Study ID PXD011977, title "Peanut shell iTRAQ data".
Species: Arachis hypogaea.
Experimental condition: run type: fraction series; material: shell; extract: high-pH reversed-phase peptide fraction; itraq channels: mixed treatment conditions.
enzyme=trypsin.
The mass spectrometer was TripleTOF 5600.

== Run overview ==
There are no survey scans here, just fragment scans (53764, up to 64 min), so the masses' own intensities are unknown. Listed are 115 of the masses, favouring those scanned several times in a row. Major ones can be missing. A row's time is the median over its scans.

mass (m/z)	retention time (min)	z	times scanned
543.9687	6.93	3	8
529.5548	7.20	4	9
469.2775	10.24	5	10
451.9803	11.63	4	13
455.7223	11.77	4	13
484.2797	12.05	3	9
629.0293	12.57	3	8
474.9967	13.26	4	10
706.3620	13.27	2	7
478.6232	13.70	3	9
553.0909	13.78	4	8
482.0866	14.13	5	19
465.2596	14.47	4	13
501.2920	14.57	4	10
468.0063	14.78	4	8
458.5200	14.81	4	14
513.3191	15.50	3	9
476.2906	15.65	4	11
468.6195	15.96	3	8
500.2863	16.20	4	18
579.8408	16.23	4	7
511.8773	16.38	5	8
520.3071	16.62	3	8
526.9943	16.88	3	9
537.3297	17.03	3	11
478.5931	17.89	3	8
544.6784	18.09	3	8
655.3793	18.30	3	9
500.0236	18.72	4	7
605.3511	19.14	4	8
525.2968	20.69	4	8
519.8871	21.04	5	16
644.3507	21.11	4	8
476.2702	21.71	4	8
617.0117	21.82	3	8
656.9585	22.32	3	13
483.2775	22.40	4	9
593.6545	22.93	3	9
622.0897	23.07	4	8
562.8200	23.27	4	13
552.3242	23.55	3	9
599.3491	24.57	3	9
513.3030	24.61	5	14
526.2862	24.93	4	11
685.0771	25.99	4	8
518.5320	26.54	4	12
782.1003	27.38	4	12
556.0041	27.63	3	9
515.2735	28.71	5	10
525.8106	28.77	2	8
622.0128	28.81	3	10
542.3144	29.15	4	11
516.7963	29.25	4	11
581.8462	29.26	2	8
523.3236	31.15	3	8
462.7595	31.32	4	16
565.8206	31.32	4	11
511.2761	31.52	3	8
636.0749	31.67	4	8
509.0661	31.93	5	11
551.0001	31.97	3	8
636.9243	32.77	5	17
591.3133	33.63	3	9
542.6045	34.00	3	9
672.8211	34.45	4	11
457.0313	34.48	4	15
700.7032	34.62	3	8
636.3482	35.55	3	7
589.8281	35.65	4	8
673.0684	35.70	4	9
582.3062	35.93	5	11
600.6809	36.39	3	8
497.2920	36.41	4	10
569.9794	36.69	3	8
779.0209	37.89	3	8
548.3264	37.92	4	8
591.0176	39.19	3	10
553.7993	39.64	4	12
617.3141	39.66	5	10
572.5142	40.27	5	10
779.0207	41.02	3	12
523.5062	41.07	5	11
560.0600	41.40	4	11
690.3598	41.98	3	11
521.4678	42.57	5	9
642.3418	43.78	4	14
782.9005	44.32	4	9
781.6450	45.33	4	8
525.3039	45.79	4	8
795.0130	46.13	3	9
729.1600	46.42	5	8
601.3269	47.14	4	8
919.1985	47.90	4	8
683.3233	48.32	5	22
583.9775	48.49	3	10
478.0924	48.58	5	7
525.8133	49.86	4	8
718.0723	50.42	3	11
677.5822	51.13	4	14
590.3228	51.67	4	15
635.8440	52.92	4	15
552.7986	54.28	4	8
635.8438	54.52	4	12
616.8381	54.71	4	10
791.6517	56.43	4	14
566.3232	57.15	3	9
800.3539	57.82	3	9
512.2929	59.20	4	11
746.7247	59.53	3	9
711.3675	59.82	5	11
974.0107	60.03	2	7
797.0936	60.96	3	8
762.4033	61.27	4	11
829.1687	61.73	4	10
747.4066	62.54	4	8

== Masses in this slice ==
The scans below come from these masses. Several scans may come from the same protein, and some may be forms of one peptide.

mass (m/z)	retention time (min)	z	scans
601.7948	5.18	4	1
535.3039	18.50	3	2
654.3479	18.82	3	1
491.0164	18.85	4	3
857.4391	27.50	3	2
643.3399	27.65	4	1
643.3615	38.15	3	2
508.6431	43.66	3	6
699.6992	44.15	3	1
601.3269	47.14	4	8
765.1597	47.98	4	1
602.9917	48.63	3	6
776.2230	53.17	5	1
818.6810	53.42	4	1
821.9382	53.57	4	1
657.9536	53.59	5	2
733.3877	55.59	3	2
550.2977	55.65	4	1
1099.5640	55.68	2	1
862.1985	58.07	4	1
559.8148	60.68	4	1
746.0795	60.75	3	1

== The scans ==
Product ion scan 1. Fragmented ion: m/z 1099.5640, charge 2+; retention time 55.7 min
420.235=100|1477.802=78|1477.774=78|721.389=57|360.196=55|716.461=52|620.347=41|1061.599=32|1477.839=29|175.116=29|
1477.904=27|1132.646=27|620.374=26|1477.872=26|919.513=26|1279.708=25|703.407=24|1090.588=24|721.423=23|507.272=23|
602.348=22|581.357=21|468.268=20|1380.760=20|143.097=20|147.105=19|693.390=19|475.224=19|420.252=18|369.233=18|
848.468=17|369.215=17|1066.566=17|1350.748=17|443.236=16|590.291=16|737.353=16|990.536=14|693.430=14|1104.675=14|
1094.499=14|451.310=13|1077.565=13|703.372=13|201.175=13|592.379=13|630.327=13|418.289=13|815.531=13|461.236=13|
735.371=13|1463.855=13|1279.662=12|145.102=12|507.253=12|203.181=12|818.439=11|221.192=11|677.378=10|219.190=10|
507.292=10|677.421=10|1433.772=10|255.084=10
Matches:
1) [iTRAQ8plex]-DSLTPTFAAAALFIDNAR (confidence 99%)
What each peak is:
420.235 b(1)
1477.774 y(14)
721.389 b(4)
360.196 y(3)
620.347 b(3)
175.116 y(1)
919.513 b(6)
1090.588 p-H2O++
507.272 b(2)
602.348 b(3)-H2O
475.224 y(4)
848.468 y(7)
1066.566 b(7)
990.536 y(9)
735.371 y(6)
1279.662 b(10)
818.439 b(5)

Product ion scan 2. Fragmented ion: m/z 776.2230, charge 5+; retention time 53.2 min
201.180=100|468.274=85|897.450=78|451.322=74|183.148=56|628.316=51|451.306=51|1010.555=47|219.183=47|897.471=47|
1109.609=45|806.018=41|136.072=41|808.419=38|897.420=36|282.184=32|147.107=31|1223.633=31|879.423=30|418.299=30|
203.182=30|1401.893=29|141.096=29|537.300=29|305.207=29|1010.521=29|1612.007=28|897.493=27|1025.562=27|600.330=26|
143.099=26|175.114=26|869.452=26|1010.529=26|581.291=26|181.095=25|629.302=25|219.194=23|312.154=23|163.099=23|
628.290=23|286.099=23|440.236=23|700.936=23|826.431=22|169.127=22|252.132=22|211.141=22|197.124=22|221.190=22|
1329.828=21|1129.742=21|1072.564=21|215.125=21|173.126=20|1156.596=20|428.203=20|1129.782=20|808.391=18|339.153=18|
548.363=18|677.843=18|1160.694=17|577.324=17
Matches:
1) [iTRAQ8plex]-YC[Carbamidomethyl]PTALVNMISNPVNSTVPIAAEVFK[iTRAQ8plex]K[iTRAQ8plex] with an M+1 precursor (confidence 35%)
2) [iTRAQ8plex]-YC[Carbamidomethyl]PTALVNMISN[Deamidated]PVNSTVPIAAEVFK[iTRAQ8plex]K[iTRAQ8plex] (confidence 25%)
3) [iTRAQ8plex]-YC[Carbamidomethyl]PTALVNMISNPVN[Deamidated]STVPIAAEVFK[iTRAQ8plex]K[iTRAQ8plex] (confidence 25%)
Deamidation and a 13C precursor both add about 1 Da.
What each peak is for the first candidate:
468.274 b(1)
897.450 b(5)
451.322 y(1)
628.316 b(2)
1109.609 b(7)
806.018 y(9)++
282.184 int(PIA)
1223.633 b(8)
879.423 b(5)-H2O
869.452 a(5)
1010.529 b(6)
700.936 y(7)++
1329.828 y(6)
1129.742 y(4)
808.391 b(4)-H2O

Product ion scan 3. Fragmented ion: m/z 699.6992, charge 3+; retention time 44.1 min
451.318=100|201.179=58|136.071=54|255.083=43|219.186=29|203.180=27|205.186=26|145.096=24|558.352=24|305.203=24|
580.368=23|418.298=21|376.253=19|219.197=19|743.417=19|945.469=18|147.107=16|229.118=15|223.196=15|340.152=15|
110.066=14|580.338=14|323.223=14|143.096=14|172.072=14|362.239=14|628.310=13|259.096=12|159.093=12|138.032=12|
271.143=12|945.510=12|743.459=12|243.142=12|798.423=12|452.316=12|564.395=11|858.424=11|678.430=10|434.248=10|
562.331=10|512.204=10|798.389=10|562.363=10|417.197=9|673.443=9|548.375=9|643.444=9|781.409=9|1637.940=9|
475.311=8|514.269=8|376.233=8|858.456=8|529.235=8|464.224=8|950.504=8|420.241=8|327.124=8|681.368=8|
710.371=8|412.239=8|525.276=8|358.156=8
Matches:
1) NGVEEVLGLGALSDYEK[iTRAQ8plex] (confidence 99%)
What each peak is:
451.318 y(1)
580.368 y(2)
743.417 y(3)
945.469 y(5)
172.072 b(2)
271.143 b(3)
243.142 a(3)
512.204 b(5)-NH3
798.389 b(8)
858.456 y(4)
529.235 b(5)
950.504 b(10)-H2O

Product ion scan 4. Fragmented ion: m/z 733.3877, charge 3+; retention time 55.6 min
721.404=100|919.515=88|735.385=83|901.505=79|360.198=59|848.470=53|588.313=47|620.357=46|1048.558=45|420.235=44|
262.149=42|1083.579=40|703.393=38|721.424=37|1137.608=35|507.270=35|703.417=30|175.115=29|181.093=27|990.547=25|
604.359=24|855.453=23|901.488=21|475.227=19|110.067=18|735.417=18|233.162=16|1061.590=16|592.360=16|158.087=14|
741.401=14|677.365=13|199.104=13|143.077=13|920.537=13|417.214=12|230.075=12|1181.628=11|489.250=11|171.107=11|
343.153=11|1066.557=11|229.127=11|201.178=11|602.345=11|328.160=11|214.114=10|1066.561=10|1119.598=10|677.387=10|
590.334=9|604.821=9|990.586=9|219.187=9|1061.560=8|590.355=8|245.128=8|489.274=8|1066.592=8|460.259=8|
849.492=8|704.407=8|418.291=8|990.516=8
The same neutral mass as scan 1, at another charge and at about the same time. Shared peaks include scan 1's b(4), b(6), b(7), y(3), y(4), y(6), y(7) and y(9).
Matches:
1) [iTRAQ8plex]-DSLTPTFAAAALFIDNAR (confidence 99%)
What each peak is:
721.404 b(4)
919.515 b(6)
735.385 y(6)
360.198 y(3)
848.470 y(7)
588.313 y(5)
620.357 b(3)
1048.558 b(7)-H2O
420.235 b(1)
703.393 b(4)-H2O
1137.608 b(8)
507.270 b(2)
990.547 y(9)
901.488 b(6)-H2O
475.227 y(4)
592.360 a(3)
417.214 int(PTFA)
230.075 int(DN)
229.127 y(2)-NH3
602.345 b(3)-H2O
1066.561 b(7)
1119.598 b(8)-H2O
1061.560 y(10)
489.274 int(LFID)
460.259 y(8)++

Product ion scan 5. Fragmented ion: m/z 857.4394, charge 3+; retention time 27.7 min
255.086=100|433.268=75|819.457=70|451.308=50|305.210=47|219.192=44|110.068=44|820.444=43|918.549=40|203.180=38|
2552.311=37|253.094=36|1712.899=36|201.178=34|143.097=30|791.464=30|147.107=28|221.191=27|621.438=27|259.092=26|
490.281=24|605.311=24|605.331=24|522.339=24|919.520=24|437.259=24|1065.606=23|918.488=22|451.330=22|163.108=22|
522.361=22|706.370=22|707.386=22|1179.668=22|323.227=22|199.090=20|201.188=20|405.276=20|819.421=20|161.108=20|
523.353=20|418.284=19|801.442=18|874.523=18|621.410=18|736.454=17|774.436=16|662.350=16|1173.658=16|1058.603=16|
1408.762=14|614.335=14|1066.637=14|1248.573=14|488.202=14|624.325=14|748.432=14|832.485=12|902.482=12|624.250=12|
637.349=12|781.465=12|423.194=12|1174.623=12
Matches:
1) [iTRAQ8plex]-QGDTLVFNFAN[Deamidated]GQHDVAK[iTRAQ8plex] (confidence 65%)
2) [iTRAQ8plex]-QGDTLVFNFANGQHDVAK[iTRAQ8plex] with an M+1 precursor (confidence 15%)
3) [iTRAQ8plex]-QGDTLVFN[Deamidated]FANGQHDVAK[iTRAQ8plex] (confidence 10%)
What each peak is for the first candidate:
433.268 b(1)
819.457 b(5)
791.464 a(5)
605.311 b(3)
437.259 y(5)++
1065.606 b(7)
522.361 y(2)
706.370 b(4)
405.276 a(1)
801.442 b(5)-H2O
736.454 y(4)
1058.603 y(7)

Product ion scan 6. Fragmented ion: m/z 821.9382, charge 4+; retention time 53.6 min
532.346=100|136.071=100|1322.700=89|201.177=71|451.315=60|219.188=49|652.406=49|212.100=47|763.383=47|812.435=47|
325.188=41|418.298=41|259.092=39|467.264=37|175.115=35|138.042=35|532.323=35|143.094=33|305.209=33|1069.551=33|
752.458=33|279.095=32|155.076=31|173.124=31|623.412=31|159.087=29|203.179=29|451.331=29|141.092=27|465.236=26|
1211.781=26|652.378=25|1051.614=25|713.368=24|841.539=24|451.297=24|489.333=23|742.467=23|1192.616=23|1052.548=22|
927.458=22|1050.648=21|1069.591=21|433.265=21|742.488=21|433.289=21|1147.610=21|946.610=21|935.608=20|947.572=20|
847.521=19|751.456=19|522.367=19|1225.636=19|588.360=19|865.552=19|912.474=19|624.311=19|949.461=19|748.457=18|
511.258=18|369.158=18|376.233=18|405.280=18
Matches:
1) [iTRAQ8plex]-LNPLVTSLSLYDIAGTPGVAADVSHVNTR (confidence 90%)
What each peak is:
532.346 b(2)
1322.700 y(13)
812.435 y(7)
325.188 int(NPL)
418.298 b(1)
1069.551 y(10)
713.368 y(6)
841.539 b(5)
742.467 b(4)
927.458 y(8)
1225.636 y(12)

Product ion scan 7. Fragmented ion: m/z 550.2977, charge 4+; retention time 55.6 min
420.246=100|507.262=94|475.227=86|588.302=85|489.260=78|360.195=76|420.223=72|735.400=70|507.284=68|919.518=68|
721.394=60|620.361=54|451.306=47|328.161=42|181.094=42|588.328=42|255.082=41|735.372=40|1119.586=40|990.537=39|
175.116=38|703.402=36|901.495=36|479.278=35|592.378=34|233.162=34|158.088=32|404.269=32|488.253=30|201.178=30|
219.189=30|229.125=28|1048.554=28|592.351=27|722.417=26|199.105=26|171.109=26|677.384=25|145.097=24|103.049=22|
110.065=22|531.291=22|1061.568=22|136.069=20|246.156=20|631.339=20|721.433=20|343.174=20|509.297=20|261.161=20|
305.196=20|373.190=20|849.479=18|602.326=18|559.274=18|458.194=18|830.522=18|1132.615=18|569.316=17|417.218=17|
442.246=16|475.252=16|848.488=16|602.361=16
Same neutral mass as scan 4, in a different charge state and at about the same time. Shared peaks include that scan's b(4), b(6), y(3), y(4), y(5), y(6), y(9) and y(10).
Matches:
1) [iTRAQ8plex]-DSLTPTFAAAALFIDNAR (confidence 99%)
What each peak is:
420.246 b(1)
507.262 b(2)
475.227 y(4)
588.302 y(5)
489.260 b(2)-H2O
360.195 y(3)
919.518 b(6)
721.394 b(4)
620.361 b(3)
735.372 y(6)
1119.586 b(8)-H2O
990.537 y(9)
175.116 y(1)
703.402 b(4)-H2O
901.495 b(6)-H2O
479.278 a(2)
488.253 int(PTFAA)
1048.554 b(7)-H2O
592.351 a(3)
531.291 y(10)++
1061.568 y(10)
246.156 y(2)
631.339 y(12)-H2O++
343.174 y(3)-NH3
261.161 int(LF)
458.194 y(4)-NH3
1132.615 y(11)

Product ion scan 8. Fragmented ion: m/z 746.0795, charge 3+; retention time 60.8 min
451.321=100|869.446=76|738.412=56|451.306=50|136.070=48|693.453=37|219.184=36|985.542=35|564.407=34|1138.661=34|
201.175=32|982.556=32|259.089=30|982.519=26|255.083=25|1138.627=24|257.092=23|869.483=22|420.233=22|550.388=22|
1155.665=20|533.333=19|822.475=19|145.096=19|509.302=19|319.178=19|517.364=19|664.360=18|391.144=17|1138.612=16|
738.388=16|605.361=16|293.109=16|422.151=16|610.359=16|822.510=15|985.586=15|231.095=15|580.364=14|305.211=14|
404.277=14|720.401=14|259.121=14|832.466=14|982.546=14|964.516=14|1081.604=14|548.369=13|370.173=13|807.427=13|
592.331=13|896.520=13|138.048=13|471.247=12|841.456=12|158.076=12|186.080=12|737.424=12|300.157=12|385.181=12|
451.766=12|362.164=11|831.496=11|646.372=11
Matches:
1) [iTRAQ8plex]-GFTQMLVGIYEELK[iTRAQ8plex] (confidence 99%)
What each peak is:
451.321 y(1)
869.446 b(5)
738.412 b(4)
693.453 y(3)
985.542 y(5)
564.407 y(2)
1138.627 b(8)
1155.665 y(7)
822.475 y(4)
509.302 b(2)
610.359 b(3)
720.401 b(4)-H2O
982.546 b(6)
964.516 b(6)-H2O
1081.604 b(7)
592.331 b(3)-H2O
841.456 a(5)

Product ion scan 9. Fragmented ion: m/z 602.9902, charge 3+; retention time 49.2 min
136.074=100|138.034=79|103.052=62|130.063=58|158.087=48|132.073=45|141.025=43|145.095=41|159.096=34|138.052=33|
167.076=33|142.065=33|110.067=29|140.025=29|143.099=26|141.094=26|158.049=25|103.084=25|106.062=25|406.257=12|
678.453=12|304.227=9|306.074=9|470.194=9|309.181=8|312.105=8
Matches: not identified

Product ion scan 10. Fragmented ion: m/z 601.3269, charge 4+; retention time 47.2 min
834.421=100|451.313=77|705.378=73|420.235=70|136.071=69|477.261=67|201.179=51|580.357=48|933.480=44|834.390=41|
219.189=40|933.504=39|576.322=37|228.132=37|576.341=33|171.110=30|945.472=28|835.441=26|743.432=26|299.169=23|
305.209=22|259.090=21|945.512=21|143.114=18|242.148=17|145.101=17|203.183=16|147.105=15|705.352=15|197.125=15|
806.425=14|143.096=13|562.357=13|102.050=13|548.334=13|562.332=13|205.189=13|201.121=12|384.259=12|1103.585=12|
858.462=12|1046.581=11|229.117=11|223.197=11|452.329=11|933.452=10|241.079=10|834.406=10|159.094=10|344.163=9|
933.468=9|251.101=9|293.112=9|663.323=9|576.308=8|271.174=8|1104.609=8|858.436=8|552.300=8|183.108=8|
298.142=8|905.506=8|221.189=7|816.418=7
Against scan 3, the neutral mass is about 305.20 Da heavier. The peaks in common include scan 3's y(1), y(2), y(3), y(4) and y(5). Moved by the same mass: that scan's b(5) to 834.421, b(8) to 1103.585.
Matches:
1) [iTRAQ8plex]-N[Deamidated]GVEEVLGLGALSDYEK[iTRAQ8plex] (confidence 99%)
What each peak is:
834.421 b(5)
451.313 y(1)
705.378 b(4)
420.235 b(1)
477.261 b(2)
580.357 y(2)
933.480 b(6)
576.322 b(3)
228.132 int(GLG)
171.110 int(LG)
945.472 y(5)
743.432 y(3)
299.169 int(GLGA)
305.209 intact tag
259.090 int(EE)
242.148 int(LGA)
562.357 y(2)-H2O
548.334 a(3)
201.121 int(LS)
1103.585 b(8)
858.462 y(4)
1046.581 b(7)
229.117 int(VE)
241.079 int(EE-H2O)
293.112 int(YE)
816.418 b(5)-H2O

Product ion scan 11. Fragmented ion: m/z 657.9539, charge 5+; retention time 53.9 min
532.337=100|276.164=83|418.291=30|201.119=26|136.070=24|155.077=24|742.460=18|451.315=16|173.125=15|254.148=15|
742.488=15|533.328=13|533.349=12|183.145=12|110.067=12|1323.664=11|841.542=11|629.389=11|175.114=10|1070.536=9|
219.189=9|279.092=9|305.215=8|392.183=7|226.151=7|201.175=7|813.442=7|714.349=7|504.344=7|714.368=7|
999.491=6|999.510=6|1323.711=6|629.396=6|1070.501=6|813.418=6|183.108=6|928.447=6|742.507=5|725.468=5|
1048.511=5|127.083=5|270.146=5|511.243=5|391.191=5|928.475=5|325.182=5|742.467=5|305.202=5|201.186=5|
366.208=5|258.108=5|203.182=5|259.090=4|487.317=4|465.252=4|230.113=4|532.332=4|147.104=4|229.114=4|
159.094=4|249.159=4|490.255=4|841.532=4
Relative to scan 6, this peptide measures about 1.01 Da heavier. The peaks in common include scan 6's b(1), b(2), b(4) and b(5). Shifted by that mass: that scan's y(8) to 928.447.
Matches:
1) [iTRAQ8plex]-LNPLVTSLSLYDIAGTPGVAADVSHVN[Deamidated]TR (confidence 99%)
What each peak is:
532.337 b(2)
276.164 y(2)
418.291 b(1)
254.148 int(PGV)
1323.664 y(13)
841.542 b(5)
1070.536 y(10)
392.183 int(LYD)
714.349 y(6)
504.344 a(2)
999.491 y(9)
629.396 b(3)
813.418 y(7)
928.447 y(8)
391.191 y(3)
742.467 b(4)
258.108 int(AAD)
230.113 int(AGT)
490.255 y(4)

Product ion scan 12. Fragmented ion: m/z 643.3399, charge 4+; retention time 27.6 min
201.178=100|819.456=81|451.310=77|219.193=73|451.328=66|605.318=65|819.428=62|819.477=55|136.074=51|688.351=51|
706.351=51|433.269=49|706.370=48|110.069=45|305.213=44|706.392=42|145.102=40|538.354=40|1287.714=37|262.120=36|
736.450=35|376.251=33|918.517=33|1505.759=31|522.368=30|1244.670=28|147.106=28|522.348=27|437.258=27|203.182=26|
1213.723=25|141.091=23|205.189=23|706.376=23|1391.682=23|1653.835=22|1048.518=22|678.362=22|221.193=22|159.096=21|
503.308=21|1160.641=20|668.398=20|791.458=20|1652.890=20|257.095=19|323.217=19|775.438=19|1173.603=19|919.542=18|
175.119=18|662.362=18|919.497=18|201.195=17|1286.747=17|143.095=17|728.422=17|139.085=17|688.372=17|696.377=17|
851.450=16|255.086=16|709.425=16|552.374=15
Matches:
1) [iTRAQ8plex]-QGDTLVFNFAN[Deamidated]GQHDVAK[iTRAQ8plex] (confidence 65%)
2) [iTRAQ8plex]-QGDTLVFNFANGQHDVAK[iTRAQ8plex] with an M+1 precursor (confidence 15%)
3) [iTRAQ8plex]-QGDTLVFNFANGQ[Deamidated]HDVAK[iTRAQ8plex] (confidence 10%)
4) [iTRAQ8plex]-QGDTLVFN[Deamidated]FANGQHDVAK[iTRAQ8plex] (confidence 5%)
What each peak is for the first candidate:
819.456 b(5)
451.310 y(1)
605.318 b(3)
688.351 b(4)-H2O
433.269 b(1)
706.370 b(4)
110.069 H immonium
305.213 intact tag
736.450 y(4)
918.517 b(6)
1505.759 y(11)
1244.670 y(9)
522.348 y(2)
437.258 y(5)++
791.458 a(5)
1173.603 y(8)
696.377 y(10)++

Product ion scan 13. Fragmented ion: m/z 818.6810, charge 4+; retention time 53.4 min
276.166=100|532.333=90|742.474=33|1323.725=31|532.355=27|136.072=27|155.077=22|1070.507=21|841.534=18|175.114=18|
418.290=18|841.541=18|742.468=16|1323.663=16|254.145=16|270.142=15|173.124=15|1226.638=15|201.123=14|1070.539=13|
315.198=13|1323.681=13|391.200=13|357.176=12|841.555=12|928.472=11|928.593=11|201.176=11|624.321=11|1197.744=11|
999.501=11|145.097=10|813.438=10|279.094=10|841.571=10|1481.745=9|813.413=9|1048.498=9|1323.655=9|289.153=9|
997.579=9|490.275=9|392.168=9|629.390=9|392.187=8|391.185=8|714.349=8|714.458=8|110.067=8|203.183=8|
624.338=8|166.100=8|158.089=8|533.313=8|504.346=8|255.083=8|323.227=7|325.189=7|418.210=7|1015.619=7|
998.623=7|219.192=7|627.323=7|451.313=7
Matches:
1) [iTRAQ8plex]-LNPLVSSLSLYDIAGTPGVAADVSHVN[Deamidated]TR (confidence 99%)
What each peak is:
276.166 y(2)
532.333 b(2)
742.474 b(4)
1070.507 y(10)
418.290 b(1)
841.541 b(5)
1323.663 y(13)
201.123 int(SL)
391.200 y(3)
357.176 int(DIAG)
928.593 b(6)
999.501 y(9)
1481.745 y(15)
813.413 y(7)
997.579 b(7)-H2O
629.390 b(3)
714.349 y(6)
158.089 y(1)-NH3
504.346 a(2)
1015.619 b(7)
627.323 y(5)

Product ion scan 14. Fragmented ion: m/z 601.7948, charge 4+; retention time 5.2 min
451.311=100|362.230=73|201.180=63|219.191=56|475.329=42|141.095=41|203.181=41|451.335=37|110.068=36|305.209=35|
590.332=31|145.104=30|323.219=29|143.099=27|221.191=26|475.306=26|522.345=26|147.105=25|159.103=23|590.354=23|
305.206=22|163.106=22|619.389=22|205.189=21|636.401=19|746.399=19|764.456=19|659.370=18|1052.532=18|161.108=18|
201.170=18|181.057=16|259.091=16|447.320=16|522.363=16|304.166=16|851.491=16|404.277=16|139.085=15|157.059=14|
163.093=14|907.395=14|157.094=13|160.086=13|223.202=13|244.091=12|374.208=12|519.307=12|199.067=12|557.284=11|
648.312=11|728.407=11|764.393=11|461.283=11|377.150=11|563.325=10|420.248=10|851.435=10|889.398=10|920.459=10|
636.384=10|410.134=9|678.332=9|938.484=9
Matches:
1) [iTRAQ8plex]-GLN[Deamidated]SSSSNNEEESGANAK[iTRAQ8plex] (confidence 98%)
What each peak is:
451.311 y(1)
362.230 b(1)
590.354 b(3)
636.401 y(3)
746.399 b(5)-H2O
764.456 y(5)
659.370 b(4)-H2O
1052.532 b(8)
447.320 a(2)
522.363 y(2)
851.491 y(6)
851.435 b(6)
920.459 b(7)-H2O
938.484 b(7)

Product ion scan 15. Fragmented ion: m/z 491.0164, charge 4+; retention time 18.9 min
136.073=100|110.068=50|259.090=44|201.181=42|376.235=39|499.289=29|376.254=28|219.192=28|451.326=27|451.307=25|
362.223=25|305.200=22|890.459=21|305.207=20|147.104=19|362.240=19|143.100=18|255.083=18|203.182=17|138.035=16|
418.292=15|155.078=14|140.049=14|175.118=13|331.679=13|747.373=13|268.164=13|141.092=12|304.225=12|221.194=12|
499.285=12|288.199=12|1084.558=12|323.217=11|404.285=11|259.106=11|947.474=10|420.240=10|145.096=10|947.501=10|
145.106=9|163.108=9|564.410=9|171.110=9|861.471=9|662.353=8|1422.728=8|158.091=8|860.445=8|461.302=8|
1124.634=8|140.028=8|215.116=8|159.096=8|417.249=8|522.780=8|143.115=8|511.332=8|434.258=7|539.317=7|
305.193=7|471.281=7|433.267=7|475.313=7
Matches:
1) [iTRAQ8plex]-AYPGLAHSISNEELR (confidence 99%)
What each peak is:
136.073 Y immonium
376.254 b(1)
175.118 y(1)
747.373 y(6)
268.164 int(PGL)
288.199 y(2)
1084.558 y(9)
947.474 y(8)
1422.728 y(13)
158.091 y(1)-NH3
860.445 y(7)
417.249 y(3)
539.317 b(2)

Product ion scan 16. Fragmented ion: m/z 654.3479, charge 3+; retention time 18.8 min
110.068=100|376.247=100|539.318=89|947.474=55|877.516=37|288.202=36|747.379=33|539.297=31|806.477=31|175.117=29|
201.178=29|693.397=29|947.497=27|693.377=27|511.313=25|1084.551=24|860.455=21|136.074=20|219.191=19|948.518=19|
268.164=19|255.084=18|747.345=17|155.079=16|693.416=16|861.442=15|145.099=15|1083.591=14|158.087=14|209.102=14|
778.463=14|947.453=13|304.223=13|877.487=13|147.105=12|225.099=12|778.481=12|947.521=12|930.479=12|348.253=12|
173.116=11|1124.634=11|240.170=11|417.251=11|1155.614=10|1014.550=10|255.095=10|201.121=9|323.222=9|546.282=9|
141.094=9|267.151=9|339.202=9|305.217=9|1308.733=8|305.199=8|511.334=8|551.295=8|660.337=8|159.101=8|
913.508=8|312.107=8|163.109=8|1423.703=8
Same neutral mass as scan 15, at another charge and at about the same time. Shared peaks include scan 15's b(2), y(1), y(2), y(3), y(6), y(7), y(8) and y(9).
Matches:
1) [iTRAQ8plex]-AYPGLAHSISNEELR (confidence 99%)
What each peak is:
110.068 H immonium
376.247 b(1)
539.318 b(2)
947.474 y(8)
877.516 b(6)
288.202 y(2)
747.379 y(6)
806.477 b(5)
175.117 y(1)
693.397 b(4)
511.313 a(2)
1084.551 y(9)
860.455 y(7)
136.074 Y immonium
1083.591 b(8)-H2O
225.099 int(HS)
778.481 a(5)
348.253 a(1)
417.251 y(3)
1014.550 b(7)
546.282 y(4)
305.217 intact tag
551.295 b(8)++
660.337 y(5)

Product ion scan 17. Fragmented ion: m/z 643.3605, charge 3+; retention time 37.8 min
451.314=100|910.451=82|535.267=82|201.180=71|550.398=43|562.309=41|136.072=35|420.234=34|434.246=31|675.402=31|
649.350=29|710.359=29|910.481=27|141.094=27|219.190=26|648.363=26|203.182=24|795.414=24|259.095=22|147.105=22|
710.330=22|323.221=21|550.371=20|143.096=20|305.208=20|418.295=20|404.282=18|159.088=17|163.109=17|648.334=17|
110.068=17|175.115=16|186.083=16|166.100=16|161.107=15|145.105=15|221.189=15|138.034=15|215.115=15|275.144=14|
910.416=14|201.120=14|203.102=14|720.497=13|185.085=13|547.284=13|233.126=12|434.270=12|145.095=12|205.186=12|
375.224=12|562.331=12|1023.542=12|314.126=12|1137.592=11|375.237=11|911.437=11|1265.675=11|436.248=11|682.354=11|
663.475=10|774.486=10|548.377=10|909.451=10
Matches:
1) [iTRAQ8plex]-DDLFN[Deamidated]INAGIVK[iTRAQ8plex] (confidence 98%)
What each peak is:
451.314 y(1)
910.451 b(5)
535.267 b(2)
550.398 y(2)
420.234 b(1)
648.363 b(3)
795.414 b(4)
720.497 y(4)
1023.542 b(6)
1137.592 b(7)
663.475 y(3)

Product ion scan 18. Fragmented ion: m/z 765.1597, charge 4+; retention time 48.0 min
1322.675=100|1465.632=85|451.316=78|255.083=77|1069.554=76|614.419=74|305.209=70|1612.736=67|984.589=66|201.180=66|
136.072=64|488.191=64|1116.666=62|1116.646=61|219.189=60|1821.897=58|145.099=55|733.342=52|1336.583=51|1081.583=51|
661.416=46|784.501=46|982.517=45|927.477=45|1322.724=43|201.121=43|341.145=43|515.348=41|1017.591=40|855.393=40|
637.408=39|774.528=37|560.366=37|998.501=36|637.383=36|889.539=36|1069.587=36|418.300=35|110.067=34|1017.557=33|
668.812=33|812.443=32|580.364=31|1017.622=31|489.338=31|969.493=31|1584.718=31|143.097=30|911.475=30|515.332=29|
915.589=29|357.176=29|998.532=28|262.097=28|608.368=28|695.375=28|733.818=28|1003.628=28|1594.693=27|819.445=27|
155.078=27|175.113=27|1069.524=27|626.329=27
Compared with scan 6, the neutral mass is about 227.11 Da lighter. The peaks in common include that scan's y(7), y(8) and y(13). Shifted by that mass: that scan's b(4) to 515.348 (b(2) here), b(5) to 614.419 (b(3) here), y(12) to 998.501 (y(9) here).
Matches:
1) [iTRAQ8plex]-PLVTSLSLYDIAGTPGVAADVSHVNTR (confidence 90%)
What each peak is:
1322.675 y(13)
614.419 b(3)
984.589 b(7)-H2O
784.501 b(5)-H2O
927.477 y(8)
515.348 b(2)
998.501 y(9)
812.443 y(7)
915.589 b(6)
1069.524 y(10)
626.329 y(5)

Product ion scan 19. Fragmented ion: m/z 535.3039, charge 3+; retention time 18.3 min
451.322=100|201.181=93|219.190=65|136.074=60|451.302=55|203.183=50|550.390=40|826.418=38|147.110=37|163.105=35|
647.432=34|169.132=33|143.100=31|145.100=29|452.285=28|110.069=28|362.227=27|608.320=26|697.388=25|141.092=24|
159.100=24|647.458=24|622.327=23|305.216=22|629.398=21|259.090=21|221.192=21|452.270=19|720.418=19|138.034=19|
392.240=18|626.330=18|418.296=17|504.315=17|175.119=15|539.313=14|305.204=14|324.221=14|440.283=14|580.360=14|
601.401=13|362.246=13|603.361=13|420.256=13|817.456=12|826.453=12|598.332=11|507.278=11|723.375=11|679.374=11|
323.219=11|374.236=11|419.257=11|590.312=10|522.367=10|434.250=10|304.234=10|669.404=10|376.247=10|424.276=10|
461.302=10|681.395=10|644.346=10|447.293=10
Matches:
1) [iTRAQ8plex]-FSSAEMPVK[iTRAQ8plex] (confidence 99%)
What each peak is:
451.322 y(1)
550.390 y(2)
826.418 b(5)
647.432 y(3)
452.285 b(1)
697.388 b(4)
539.313 b(2)
324.221 y(3)++
679.374 b(4)-H2O

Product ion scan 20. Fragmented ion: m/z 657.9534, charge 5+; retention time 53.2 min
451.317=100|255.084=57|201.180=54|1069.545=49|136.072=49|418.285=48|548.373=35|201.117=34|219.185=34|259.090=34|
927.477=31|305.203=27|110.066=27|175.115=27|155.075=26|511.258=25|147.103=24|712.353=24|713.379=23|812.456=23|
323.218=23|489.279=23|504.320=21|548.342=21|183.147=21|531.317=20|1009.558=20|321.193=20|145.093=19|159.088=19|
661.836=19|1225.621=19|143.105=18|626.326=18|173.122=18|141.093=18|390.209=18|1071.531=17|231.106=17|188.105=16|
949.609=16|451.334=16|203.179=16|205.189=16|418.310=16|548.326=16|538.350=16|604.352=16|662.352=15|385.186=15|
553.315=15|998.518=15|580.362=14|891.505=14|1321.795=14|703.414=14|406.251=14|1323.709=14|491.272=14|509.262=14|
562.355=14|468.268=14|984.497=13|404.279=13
Matches:
1) [iTRAQ8plex]-LNPLVTSLSLYDIAGTPGVAADVSHVNTR with an M+1 precursor (confidence 40%)
2) [iTRAQ8plex]-LN[Deamidated]PLVTSLSLYDIAGTPGVAADVSHVNTR (confidence 30%)
3) none of these (confidence 30%)
Deamidation and a 13C precursor both add about 1 Da.
What each peak is for the first candidate:
1069.545 y(10)
927.477 y(8)
713.379 y(6)
489.279 y(4)
661.836 y(13)++
1225.621 y(12)
626.326 y(5)
390.209 y(3)
998.518 y(9)

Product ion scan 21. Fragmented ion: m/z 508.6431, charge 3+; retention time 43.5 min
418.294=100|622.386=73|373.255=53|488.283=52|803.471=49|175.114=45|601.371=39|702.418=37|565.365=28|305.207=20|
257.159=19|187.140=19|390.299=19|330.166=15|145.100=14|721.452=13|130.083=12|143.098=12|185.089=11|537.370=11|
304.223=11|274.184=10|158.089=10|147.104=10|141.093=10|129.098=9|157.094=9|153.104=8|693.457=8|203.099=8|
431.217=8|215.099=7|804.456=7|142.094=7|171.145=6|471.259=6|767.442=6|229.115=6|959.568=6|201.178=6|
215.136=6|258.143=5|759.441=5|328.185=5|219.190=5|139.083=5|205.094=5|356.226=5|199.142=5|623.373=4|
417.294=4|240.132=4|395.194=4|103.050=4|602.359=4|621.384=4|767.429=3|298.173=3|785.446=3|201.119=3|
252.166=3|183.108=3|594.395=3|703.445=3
Matches:
1) [iTRAQ8plex]-LFGVTTLDVVR (confidence 99%)
What each peak is:
418.294 b(1)
622.386 b(3)
373.255 y(3)
488.283 y(4)
803.471 y(7)
601.371 y(5)
702.418 y(6)
565.365 b(2)
257.159 y(2)-NH3
390.299 a(1)
330.166 int(TLD)
721.452 b(4)
537.370 a(2)
274.184 y(2)
693.457 a(4)
431.217 int(TTLD)
471.259 y(4)-NH3
959.568 y(9)
258.143 int(GVT)
328.185 int(LDV)
356.226 y(3)-NH3
199.142 int(VV)
240.132 int(GVT-H2O)
785.446 y(7)-H2O
594.395 a(3)
703.445 b(4)-H2O

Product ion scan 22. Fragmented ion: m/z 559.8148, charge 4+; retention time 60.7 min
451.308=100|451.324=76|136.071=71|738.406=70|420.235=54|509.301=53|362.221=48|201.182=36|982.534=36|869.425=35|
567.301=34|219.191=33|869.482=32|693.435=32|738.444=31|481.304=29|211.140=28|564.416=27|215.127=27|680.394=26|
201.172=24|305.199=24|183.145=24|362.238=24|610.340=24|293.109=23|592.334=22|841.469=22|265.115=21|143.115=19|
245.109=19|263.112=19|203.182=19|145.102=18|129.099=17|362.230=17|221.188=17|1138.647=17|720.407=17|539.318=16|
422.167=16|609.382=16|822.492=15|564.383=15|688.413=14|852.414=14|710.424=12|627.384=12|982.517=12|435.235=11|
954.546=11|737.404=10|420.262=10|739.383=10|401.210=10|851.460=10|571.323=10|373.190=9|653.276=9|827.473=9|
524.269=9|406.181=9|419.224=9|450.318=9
The same neutral mass as scan 8, at another charge and at about the same time. Shared peaks include that scan's b(2), b(4), b(6), y(1) and y(4).
Matches:
1) [iTRAQ8plex]-GFTQMLVGIYEELK[iTRAQ8plex] (confidence 99%)
What each peak is:
451.324 y(1)
738.406 b(4)
509.301 b(2)
982.534 b(6)
693.435 y(3)
481.304 a(2)
362.238 b(1)
610.340 b(3)
592.334 b(3)-H2O
1138.647 y(7)-NH3
720.407 b(4)-H2O
822.492 y(4)
852.414 b(5)-NH3
373.190 int(QML)

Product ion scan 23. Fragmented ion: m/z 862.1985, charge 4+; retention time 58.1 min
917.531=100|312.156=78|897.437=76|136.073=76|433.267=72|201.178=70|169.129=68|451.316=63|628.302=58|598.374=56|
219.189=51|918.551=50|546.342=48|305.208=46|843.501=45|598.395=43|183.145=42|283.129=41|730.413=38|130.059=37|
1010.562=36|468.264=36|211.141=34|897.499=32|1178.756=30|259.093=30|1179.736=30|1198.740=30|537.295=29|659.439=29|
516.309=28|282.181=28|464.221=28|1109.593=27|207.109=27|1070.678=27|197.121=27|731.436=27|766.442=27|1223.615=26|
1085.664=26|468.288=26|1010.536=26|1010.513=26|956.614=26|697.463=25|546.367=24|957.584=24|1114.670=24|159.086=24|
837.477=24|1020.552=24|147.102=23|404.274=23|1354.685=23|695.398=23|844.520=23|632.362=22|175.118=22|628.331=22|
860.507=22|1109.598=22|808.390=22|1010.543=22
Matches:
1) [iTRAQ8plex]-YC[Carbamidomethyl]PTALVNMISN[Deamidated]PVNSTVPIAAEVFK[iTRAQ8plex] with an M+1 precursor (confidence 30%)
2) [iTRAQ8plex]-YC[Carbamidomethyl]PTALVNMISNPVN[Deamidated]STVPIAAEVFK[iTRAQ8plex] with an M+1 precursor (confidence 25%)
3) [iTRAQ8plex]-YC[Carbamidomethyl]PTALVNMISN[Deamidated]PVN[Deamidated]STVPIAAEVFK[iTRAQ8plex] (confidence 25%)
4) none of these (confidence 20%)
Deamidation and a 13C precursor both add about 1 Da.
What each peak is for the first candidate:
897.437 b(5)
451.316 y(1)
628.302 b(2)
598.395 y(2)
1010.536 b(6)
697.463 y(3)
1354.685 b(9)
1109.598 b(7)
808.390 b(4)-H2O

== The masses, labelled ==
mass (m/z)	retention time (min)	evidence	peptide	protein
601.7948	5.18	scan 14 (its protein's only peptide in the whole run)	[iTRAQ8plex]-GLN[Deamidated]SSSSNNEEESGANAK[iTRAQ8plex]	TOG domain-containing protein (A0A445ALY6) (rests on one peptide)
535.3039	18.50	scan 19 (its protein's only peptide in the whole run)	[iTRAQ8plex]-FSSAEMPVK[iTRAQ8plex]	Choline kinase N-terminal domain-containing protein (A0A444XA59) (rests on one peptide)
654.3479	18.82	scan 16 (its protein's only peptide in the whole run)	[iTRAQ8plex]-AYPGLAHSISNEELR	Phospholipase/carboxylesterase/thioesterase domain-containing protein (A0A444ZCW9) (rests on one peptide)
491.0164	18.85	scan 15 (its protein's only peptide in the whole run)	[iTRAQ8plex]-AYPGLAHSISNEELR	Phospholipase/carboxylesterase/thioesterase domain-containing protein (A0A444ZCW9) (rests on one peptide)
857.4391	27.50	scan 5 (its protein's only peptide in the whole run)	[iTRAQ8plex]-QGDTLVFNFAN[Deamidated]GQHDVAK[iTRAQ8plex] (modification uncertain)	Phytocyanin domain-containing protein (A0A445AW12) (rests on one peptide)
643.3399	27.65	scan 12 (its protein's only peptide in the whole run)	[iTRAQ8plex]-QGDTLVFNFAN[Deamidated]GQHDVAK[iTRAQ8plex] (modification uncertain)	Phytocyanin domain-containing protein (A0A445AW12) (rests on one peptide)
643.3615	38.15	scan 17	[iTRAQ8plex]-DDLFN[Deamidated]INAGIVK[iTRAQ8plex]	Malate dehydrogenase (A0A445A3S6)
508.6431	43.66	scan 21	[iTRAQ8plex]-LFGVTTLDVVR	Malate dehydrogenase (A0A445A3S6)
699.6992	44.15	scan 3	NGVEEVLGLGALSDYEK[iTRAQ8plex]	Malate dehydrogenase (A0A445A3S6)
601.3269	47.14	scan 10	[iTRAQ8plex]-N[Deamidated]GVEEVLGLGALSDYEK[iTRAQ8plex]	Malate dehydrogenase (A0A445A3S6)
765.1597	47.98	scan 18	[iTRAQ8plex]-PLVTSLSLYDIAGTPGVAADVSHVNTR	Malate dehydrogenase (A0A445A3S6)
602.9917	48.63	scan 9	unassigned	-
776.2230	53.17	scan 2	[iTRAQ8plex]-YC[Carbamidomethyl]PTALVNMISNPVNSTVPIAAEVFK[iTRAQ8plex]K[iTRAQ8plex] with an M+1 precursor (uncertain)	Malate dehydrogenase (A0A445A3S6)
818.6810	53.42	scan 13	[iTRAQ8plex]-LNPLVSSLSLYDIAGTPGVAADVSHVN[Deamidated]TR	a variant or close relative of Malate dehydrogenase (A0A445A3S6)
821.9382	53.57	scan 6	[iTRAQ8plex]-LNPLVTSLSLYDIAGTPGVAADVSHVNTR	Malate dehydrogenase (A0A445A3S6)
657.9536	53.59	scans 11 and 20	[iTRAQ8plex]-LNPLVTSLSLYDIAGTPGVAADVSHVN[Deamidated]TR	Malate dehydrogenase (A0A445A3S6)
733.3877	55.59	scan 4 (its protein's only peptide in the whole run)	[iTRAQ8plex]-DSLTPTFAAAALFIDNAR	Glucose-6-phosphate 1-dehydrogenase (A0A445DAE4) (rests on one peptide)
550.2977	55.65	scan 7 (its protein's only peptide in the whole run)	[iTRAQ8plex]-DSLTPTFAAAALFIDNAR	Glucose-6-phosphate 1-dehydrogenase (A0A445DAE4) (rests on one peptide)
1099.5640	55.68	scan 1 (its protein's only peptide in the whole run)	[iTRAQ8plex]-DSLTPTFAAAALFIDNAR	Glucose-6-phosphate 1-dehydrogenase (A0A445DAE4) (rests on one peptide)
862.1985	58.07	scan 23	[iTRAQ8plex]-YC[Carbamidomethyl]PTALVNMISN[Deamidated]PVNSTVPIAAEVFK[iTRAQ8plex] with an M+1 precursor (only a guess)	Malate dehydrogenase (A0A445A3S6), if the peptide is right
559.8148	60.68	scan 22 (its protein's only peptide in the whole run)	[iTRAQ8plex]-GFTQMLVGIYEELK[iTRAQ8plex]	protein-disulfide reductase (A0A445CCM1) (rests on one peptide)
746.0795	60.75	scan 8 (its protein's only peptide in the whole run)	[iTRAQ8plex]-GFTQMLVGIYEELK[iTRAQ8plex]	protein-disulfide reductase (A0A445CCM1) (rests on one peptide)

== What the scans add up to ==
- Scans 2, 3, 6, 10, 11, 13, 17, 18 and 21: 7 peptides of Malate dehydrogenase (Ahy_B03g066347, A0A445A3S6) or of its close relatives. Scans 20 and 23 may belong here too.